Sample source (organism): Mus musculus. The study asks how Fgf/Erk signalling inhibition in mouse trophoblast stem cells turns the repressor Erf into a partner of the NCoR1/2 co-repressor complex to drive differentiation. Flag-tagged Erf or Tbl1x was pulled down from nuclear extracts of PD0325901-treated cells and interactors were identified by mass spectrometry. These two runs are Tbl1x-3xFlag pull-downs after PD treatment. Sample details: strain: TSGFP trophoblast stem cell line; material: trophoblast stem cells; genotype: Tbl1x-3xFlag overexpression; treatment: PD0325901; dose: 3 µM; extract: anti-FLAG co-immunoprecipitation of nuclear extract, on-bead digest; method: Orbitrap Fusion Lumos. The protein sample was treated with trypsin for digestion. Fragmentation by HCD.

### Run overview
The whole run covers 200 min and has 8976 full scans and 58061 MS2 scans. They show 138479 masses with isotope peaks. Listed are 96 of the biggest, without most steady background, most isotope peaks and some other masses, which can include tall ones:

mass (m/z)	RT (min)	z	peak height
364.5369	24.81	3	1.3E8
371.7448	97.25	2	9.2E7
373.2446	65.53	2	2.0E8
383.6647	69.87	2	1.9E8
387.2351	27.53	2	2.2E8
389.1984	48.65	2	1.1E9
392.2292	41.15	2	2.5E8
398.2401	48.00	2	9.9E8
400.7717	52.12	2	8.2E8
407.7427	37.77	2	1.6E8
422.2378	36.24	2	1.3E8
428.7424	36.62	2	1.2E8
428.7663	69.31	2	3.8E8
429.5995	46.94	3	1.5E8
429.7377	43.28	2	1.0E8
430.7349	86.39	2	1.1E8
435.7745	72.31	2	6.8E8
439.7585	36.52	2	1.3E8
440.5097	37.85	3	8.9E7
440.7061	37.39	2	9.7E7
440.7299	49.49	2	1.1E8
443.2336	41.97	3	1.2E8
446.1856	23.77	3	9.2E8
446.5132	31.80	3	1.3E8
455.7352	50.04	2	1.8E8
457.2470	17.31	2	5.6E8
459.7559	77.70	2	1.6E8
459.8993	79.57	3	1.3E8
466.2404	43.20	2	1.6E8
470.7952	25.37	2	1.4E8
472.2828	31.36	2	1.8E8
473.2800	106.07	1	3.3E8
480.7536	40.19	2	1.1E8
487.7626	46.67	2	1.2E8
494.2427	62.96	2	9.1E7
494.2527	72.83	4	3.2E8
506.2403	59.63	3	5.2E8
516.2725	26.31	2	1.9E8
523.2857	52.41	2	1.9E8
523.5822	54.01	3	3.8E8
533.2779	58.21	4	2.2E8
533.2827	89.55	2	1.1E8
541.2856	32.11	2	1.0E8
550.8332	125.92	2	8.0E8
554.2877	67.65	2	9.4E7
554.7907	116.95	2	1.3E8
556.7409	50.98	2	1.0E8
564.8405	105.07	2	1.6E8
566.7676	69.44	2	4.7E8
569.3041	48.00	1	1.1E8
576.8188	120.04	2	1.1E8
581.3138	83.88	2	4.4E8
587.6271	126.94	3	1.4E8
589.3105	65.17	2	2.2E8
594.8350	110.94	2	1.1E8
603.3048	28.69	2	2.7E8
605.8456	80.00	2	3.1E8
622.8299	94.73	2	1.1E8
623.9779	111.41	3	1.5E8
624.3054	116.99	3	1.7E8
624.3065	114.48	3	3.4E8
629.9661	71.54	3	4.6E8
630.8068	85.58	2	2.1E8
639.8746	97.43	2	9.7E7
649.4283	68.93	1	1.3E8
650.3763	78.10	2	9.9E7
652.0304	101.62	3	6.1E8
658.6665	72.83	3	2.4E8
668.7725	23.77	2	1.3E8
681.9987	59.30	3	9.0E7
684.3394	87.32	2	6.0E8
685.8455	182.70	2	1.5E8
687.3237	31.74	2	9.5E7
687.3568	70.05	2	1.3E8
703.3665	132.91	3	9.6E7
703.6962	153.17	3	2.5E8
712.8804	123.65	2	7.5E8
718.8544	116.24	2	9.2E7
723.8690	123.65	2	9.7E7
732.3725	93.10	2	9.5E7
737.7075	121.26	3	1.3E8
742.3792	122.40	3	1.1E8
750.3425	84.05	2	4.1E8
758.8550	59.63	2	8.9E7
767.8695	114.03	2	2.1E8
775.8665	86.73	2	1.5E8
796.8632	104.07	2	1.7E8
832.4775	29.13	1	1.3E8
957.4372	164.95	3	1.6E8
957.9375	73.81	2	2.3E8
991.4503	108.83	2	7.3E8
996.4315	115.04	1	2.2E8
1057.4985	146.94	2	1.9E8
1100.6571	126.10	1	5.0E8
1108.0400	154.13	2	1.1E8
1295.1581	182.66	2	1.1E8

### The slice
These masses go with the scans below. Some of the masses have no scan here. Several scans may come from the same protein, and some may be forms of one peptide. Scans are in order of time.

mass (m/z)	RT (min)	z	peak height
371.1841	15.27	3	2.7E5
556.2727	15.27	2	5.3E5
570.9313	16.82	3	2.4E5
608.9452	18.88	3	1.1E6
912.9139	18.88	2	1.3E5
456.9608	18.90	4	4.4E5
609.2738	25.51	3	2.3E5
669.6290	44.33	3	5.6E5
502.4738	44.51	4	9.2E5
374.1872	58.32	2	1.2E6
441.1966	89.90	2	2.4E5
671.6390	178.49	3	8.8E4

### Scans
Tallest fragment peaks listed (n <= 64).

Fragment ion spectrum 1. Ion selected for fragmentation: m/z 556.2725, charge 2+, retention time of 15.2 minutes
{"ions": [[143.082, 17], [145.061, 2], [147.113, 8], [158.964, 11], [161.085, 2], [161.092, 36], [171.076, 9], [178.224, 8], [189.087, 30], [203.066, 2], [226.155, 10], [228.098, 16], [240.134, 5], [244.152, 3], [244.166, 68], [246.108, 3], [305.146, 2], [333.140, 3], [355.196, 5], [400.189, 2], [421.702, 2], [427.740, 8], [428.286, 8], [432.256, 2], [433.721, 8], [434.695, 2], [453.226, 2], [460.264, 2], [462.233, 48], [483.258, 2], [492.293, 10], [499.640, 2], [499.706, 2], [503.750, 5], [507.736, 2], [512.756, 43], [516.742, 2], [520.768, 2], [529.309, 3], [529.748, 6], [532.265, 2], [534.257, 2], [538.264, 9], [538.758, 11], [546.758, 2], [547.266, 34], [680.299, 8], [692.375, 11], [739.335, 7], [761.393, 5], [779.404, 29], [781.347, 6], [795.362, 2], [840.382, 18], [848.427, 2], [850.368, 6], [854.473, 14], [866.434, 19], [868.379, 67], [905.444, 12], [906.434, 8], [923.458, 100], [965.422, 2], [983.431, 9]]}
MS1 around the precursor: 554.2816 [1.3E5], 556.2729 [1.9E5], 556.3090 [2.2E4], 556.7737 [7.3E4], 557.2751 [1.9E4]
Shortlist:
* STGSSYREPK [secure]
Protein: Proliferation marker protein Ki-67 (Mki67, E9PVX6)
Assignments:
internal GS 145.061
y(1) 147.113
a(2) 161.092
b(2)-18 171.076
b(2) 189.087
y(2)-18 226.155
b(3)-18 228.098
y(2) 244.166
b(3) 246.108
a(4) 305.146
b(4) 333.140
y(3)-18 355.196
y(7)^2 433.721
b(8)^2 434.695
y(8)-18^2 453.226
y(8)^2 462.233
y(9)-18^2 503.750
y(9)^2 512.756
y(4) 529.309
precursor-18^2 547.266
y(5) 692.375
b(7) 739.335
y(6)-18 761.393
y(6) 779.404
a(8) 840.382
y(7)-18 848.427
b(8)-18 850.368
y(7) 866.434
b(8) 868.379
y(8)-18 905.444
y(8)-17 906.434
y(8) 923.458

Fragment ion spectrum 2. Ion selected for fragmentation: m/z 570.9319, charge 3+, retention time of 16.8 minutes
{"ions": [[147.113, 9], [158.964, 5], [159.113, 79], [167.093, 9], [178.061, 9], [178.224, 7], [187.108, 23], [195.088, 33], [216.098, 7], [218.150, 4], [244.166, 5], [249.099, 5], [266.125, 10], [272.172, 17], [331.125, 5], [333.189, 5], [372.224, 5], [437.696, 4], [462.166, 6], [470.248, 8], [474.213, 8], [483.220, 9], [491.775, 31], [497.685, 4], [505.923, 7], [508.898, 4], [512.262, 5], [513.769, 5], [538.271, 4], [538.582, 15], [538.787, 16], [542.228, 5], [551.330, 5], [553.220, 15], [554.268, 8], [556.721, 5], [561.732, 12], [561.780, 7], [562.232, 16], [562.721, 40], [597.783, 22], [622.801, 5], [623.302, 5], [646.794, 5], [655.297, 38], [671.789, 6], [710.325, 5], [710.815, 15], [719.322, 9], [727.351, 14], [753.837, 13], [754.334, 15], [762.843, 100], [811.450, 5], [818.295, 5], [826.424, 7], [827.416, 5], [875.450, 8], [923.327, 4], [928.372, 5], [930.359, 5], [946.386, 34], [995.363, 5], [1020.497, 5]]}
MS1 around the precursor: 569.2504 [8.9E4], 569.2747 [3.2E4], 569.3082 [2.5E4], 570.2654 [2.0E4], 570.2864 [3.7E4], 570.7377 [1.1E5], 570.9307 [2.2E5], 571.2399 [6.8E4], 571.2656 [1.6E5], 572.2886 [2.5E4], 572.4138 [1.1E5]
Shortlist:
* SVSQDSSGHVEQHTGR [secure]
Protein: Proliferation marker protein Ki-67 (Mki67, E9PVX6)
Assignments:
a(2) 159.113
internal GH-28 167.093
b(2) 187.108
internal GH 195.088
internal SQ 216.098
internal QH 266.125
internal SQD 331.125
y(3) 333.189
y(4) 470.248
y(14)^3 508.898
y(10)^2 554.268
y(11)^2 597.783
y(12)^2 655.297
y(6)-17 710.325
y(13)-17^2 710.815
y(13)^2 719.322
y(6) 727.351
y(14)-18^2 753.837
y(14)-17^2 754.334
y(14)^2 762.843
y(7) 826.424
y(9) 1020.497

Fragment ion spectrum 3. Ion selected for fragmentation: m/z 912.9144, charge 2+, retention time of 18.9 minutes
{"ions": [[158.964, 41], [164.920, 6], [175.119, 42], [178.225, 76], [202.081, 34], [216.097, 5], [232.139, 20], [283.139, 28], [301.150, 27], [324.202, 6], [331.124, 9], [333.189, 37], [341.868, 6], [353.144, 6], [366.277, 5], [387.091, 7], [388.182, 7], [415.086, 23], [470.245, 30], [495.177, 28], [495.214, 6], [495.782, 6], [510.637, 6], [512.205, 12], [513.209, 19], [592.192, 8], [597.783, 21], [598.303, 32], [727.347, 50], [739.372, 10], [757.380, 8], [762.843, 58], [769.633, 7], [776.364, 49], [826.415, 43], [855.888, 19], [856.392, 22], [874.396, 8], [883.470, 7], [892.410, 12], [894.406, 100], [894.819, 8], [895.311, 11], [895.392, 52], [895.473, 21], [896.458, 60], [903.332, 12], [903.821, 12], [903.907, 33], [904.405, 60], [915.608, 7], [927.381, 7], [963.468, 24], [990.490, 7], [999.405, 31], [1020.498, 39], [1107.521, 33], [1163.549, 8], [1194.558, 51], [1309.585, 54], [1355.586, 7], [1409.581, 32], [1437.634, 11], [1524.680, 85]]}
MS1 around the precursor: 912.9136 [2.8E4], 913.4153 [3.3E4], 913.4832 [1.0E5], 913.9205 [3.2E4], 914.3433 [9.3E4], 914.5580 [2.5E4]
Compared with scan 2, this peptide measures about 114.04 Da heavier. Recurring here: scan 2's y(3), y(4), y(6), y(7), y(9), y(11)^2 and y(14)^2. Moved by the same mass: scan 2's b(2) to 301.150 (b(3) here).
Shortlist:
* NSVSQDSSGHVEQHTGR [secure]
Protein: Proliferation marker protein Ki-67 (Mki67, E9PVX6)
Assignments:
y(1) 175.119
b(2) 202.081
internal SQ 216.097
y(2) 232.139
b(3)-18 283.139
b(3) 301.150
internal SQD 331.124
y(3) 333.189
b(4) 388.182
y(4) 470.245
y(11)^2 597.783
y(5) 598.303
y(6) 727.347
y(14)^2 762.843
y(7) 826.415
y(16)^2 855.888
y(16)^2 isotope 856.392
precursor-18^2 903.907
precursor-17^2 904.405
y(8) 963.468
b(10) 999.405
y(9) 1020.498
y(10) 1107.521
y(11) 1194.558
y(12) 1309.585
b(13) 1355.586
y(13) 1437.634
y(14) 1524.680

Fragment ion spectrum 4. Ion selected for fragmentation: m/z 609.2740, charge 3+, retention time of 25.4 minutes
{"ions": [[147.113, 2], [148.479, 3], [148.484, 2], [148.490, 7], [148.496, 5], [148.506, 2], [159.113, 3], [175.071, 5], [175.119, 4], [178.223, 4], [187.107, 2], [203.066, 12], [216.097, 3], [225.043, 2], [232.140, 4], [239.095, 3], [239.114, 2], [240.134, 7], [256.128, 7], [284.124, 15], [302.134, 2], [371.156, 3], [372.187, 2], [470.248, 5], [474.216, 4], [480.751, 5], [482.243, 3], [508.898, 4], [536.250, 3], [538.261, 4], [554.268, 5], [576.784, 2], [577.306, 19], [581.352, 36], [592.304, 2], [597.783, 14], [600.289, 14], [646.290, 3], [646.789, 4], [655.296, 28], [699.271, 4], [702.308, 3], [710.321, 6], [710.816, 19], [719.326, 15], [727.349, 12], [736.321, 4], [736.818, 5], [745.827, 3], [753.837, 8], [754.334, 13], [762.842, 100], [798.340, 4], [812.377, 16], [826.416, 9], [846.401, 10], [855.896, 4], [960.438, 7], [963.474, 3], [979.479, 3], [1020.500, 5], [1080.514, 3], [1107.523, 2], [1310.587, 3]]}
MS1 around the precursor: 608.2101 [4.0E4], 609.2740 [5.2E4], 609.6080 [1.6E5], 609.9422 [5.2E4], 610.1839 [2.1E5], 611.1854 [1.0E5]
Against scan 3, the neutral mass is about 0.99 Da heavier. Recurring here: scan 3's y(6), y(7), y(8), y(9), y(10), y(11)^2, y(14)^2 and y(16)^2. Shifted by that mass: that scan's b(2) to 203.066, b(3) to 302.134.
Shortlist:
* N(+0.98)SVSQDSSGHVEQHTGR [secure]
Protein: Proliferation marker protein Ki-67 (Mki67, E9PVX6)
Assignments:
internal SV-28 159.113
a(2) 175.071
y(1) 175.119
internal SV 187.107
b(2) 203.066
internal SQ 216.097
y(2) 232.140
internal HT 239.114
b(3)-18 284.124
b(3) 302.134
b(4)-18 371.156
y(4) 470.248
y(8)^2 482.243
y(14)^3 508.898
y(10)^2 554.268
y(11)^2 597.783
y(12)-18^2 646.290
y(12)-17^2 646.789
y(12)^2 655.296
y(6)-17 710.321
y(13)-17^2 710.816
y(13)^2 719.326
y(6) 727.349
y(14)-18^2 753.837
y(14)-17^2 754.334
y(14)^2 762.842
y(15)^2 812.377
y(7) 826.416
y(16)^2 855.896
y(8) 963.474
y(9) 1020.500
y(10) 1107.523

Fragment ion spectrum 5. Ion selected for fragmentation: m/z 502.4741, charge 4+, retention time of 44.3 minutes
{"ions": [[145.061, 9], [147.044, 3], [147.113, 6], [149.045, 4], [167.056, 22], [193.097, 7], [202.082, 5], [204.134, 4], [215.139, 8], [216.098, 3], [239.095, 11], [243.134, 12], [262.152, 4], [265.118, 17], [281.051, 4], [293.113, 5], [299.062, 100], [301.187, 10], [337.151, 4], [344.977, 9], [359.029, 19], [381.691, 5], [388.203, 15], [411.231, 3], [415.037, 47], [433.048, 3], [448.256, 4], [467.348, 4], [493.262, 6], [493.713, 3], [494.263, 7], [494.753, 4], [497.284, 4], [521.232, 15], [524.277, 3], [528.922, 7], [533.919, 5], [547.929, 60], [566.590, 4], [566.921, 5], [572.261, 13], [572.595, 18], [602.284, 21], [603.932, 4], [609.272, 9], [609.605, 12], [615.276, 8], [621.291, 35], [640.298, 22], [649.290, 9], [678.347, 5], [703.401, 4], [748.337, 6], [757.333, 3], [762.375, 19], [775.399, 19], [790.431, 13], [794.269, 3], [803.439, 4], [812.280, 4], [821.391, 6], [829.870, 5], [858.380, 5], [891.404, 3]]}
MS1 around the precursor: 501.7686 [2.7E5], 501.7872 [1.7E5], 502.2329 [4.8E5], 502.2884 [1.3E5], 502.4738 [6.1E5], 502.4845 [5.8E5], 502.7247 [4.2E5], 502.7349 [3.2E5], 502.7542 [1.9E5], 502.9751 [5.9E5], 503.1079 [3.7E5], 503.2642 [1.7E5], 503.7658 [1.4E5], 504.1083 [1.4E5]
Shortlist:
* YEDGNHEDGSKPTEFPGK [secure]
Protein: Proliferation marker protein Ki-67 (Mki67, E9PVX6)
Assignments:
y(1) 147.113
y(2) 204.134
a(2) 265.118
b(2) 293.113
y(3) 301.187
y(7)^2 388.203
y(4) 448.256
y(10)^2 524.277
y(15)^3 533.919
y(16)^3 572.261
y(16)^3 isotope 572.595
y(17)^3 615.276
y(6) 678.347
y(7) 775.399

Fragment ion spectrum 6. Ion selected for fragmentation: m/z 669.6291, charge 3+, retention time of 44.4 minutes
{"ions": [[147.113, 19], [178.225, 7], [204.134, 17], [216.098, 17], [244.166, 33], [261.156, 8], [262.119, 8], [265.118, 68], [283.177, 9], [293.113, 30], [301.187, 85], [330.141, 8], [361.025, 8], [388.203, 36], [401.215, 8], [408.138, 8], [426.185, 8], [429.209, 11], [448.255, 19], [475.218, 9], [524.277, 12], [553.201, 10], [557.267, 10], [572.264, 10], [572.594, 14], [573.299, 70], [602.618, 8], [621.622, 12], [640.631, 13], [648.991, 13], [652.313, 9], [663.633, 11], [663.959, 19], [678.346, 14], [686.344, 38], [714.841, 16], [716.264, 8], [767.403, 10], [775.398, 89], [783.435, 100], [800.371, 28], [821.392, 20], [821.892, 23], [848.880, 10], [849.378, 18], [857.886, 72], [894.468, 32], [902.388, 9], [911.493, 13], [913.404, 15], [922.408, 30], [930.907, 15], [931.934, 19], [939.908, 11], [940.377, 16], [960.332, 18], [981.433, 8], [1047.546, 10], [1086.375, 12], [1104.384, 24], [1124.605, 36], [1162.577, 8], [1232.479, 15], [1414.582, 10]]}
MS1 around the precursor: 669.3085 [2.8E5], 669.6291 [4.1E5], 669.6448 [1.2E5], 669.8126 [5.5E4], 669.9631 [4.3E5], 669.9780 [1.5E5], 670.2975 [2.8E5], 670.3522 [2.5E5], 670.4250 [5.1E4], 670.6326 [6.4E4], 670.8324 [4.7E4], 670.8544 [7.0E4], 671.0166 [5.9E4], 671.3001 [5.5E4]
The same neutral mass as scan 5, in a different charge state and at about the same time. Shared peaks include scan 5's y(2), y(3), y(4), y(6), y(7), y(7)^2, y(10)^2 and y(16)^3.
Shortlist:
* YEDGNHEDGSKPTEFPGK [secure]
Protein: Proliferation marker protein Ki-67 (Mki67, E9PVX6)
Assignments:
y(1) 147.113
y(2) 204.134
a(2) 265.118
y(3)-18 283.177
b(2) 293.113
y(3) 301.187
y(7)^2 388.203
b(3) 408.138
y(4) 448.255
internal PTEF 475.218
y(10)^2 524.277
y(16)^3 572.264
y(16)^3 isotope 572.594
precursor-17^3 663.959
y(6) 678.346
y(13)^2 714.841
b(6) 716.264
y(7) 775.398
y(15)^2 800.371
y(16)-18^2 848.880
y(16)-17^2 849.378
y(16)^2 857.886
y(17)-18^2 913.404
y(17)^2 922.408
b(8) 960.332
y(10) 1047.546
b(10)-18 1086.375
b(10) 1104.384
y(11) 1162.577
b(11) 1232.479

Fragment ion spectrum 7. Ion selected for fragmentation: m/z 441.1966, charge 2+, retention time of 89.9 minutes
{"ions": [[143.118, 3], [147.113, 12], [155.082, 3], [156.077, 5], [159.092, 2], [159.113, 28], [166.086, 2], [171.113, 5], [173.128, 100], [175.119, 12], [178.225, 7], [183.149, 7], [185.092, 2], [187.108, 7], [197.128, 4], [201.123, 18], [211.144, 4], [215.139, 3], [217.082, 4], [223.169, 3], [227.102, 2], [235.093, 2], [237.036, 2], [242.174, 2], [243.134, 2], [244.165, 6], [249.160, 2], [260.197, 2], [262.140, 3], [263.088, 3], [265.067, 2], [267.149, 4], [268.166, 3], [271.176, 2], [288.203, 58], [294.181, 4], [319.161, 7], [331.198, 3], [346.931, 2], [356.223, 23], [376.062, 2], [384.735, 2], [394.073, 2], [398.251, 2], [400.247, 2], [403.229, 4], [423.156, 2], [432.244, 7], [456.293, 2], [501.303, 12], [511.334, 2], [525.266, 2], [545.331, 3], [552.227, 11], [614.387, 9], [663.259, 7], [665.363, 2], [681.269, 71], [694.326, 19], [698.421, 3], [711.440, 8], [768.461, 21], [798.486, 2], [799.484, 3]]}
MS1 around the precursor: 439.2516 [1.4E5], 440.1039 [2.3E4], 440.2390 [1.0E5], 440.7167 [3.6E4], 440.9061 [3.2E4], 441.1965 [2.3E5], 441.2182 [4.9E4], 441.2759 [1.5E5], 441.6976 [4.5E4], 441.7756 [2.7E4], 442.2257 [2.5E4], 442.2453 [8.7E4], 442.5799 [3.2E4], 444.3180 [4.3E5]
Shortlist:
* SIEC(+45.99)DIR [probable]
Protein: Proliferation marker protein Ki-67 (Mki67, E9PVX6)
Assignments:
a(2) 173.128
y(1) 175.119
b(2) 201.123
internal IE-28 215.139
internal IE 243.134
y(2)-17 271.176
y(2) 288.203
internal EC(+45.99)D-18 376.062
internal EC(+45.99)D 394.073
y(3) 403.229
y(4) 552.227
y(5)-18 663.259
y(5) 681.269
Likely co-fragmented peptide: SVC(+45.99)LIGDK/2 at m/z 440.72, with y(1) 147.113, b(2) 187.108, y(2) 262.140, y(3) 319.161, y(4) 432.244, y(5) 545.331, y(6) 694.326

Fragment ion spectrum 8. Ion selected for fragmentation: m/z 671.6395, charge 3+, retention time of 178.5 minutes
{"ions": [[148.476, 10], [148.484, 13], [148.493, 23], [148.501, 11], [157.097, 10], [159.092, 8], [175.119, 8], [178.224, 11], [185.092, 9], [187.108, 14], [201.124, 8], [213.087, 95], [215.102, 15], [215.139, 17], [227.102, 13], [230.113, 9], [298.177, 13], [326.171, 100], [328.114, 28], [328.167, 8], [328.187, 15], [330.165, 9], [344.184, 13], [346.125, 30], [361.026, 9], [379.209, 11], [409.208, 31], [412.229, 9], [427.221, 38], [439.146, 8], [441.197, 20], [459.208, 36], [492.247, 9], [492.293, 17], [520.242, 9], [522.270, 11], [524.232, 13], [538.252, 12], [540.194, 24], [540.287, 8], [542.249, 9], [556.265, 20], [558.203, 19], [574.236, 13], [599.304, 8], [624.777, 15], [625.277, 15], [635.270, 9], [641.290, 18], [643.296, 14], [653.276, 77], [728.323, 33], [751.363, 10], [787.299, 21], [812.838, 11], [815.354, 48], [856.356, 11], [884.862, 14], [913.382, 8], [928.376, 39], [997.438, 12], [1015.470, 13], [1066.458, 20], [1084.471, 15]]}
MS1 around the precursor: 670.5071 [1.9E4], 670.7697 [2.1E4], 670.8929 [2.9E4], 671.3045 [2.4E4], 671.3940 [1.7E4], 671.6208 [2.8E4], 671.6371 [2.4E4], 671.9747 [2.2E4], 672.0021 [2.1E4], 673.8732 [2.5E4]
Shortlist:
* SGDDGAHFPLSLSSC(+45.99)LFGR as its M+1 isotope [secure]
Protein: Proliferation marker protein Ki-67 (Mki67, E9PVX6)
Assignments:
y(1) 175.119
y(3) 379.209
y(4) 492.293
y(10)-17^2 556.265
y(5) 641.290
y(6) 728.323
b(8) 787.299
y(7) 815.354
b(10) 997.438
y(9) 1015.470
b(11)-18 1066.458
b(11) 1084.471

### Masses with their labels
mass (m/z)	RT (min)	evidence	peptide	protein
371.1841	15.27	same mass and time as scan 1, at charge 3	STGSSYREPK	Mki67
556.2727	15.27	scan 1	STGSSYREPK	Mki67
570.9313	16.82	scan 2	SVSQDSSGHVEQHTGR	Mki67
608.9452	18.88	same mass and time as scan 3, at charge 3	NSVSQDSSGHVEQHTGR	Mki67
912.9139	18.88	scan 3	NSVSQDSSGHVEQHTGR	Mki67
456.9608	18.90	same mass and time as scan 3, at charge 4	NSVSQDSSGHVEQHTGR	Mki67
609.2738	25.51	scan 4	N(+0.98)SVSQDSSGHVEQHTGR	Mki67
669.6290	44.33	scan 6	YEDGNHEDGSKPTEFPGK	Mki67
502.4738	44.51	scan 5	YEDGNHEDGSKPTEFPGK	Mki67
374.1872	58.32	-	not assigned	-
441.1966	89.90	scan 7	SIEC(+45.99)DIR	Mki67
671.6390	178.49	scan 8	SGDDGAHFPLSLSSC(+45.99)LFGR as its M+1 isotope	Mki67

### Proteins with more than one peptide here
- Scans 1, 2, 3, 4, 5, 6, 7 and 8: 6 peptides of Proliferation marker protein Ki-67 (Mki67, E9PVX6). These scans cover residues 13-38, 97-114, 170-186 and 202-211 of its 3177 residues.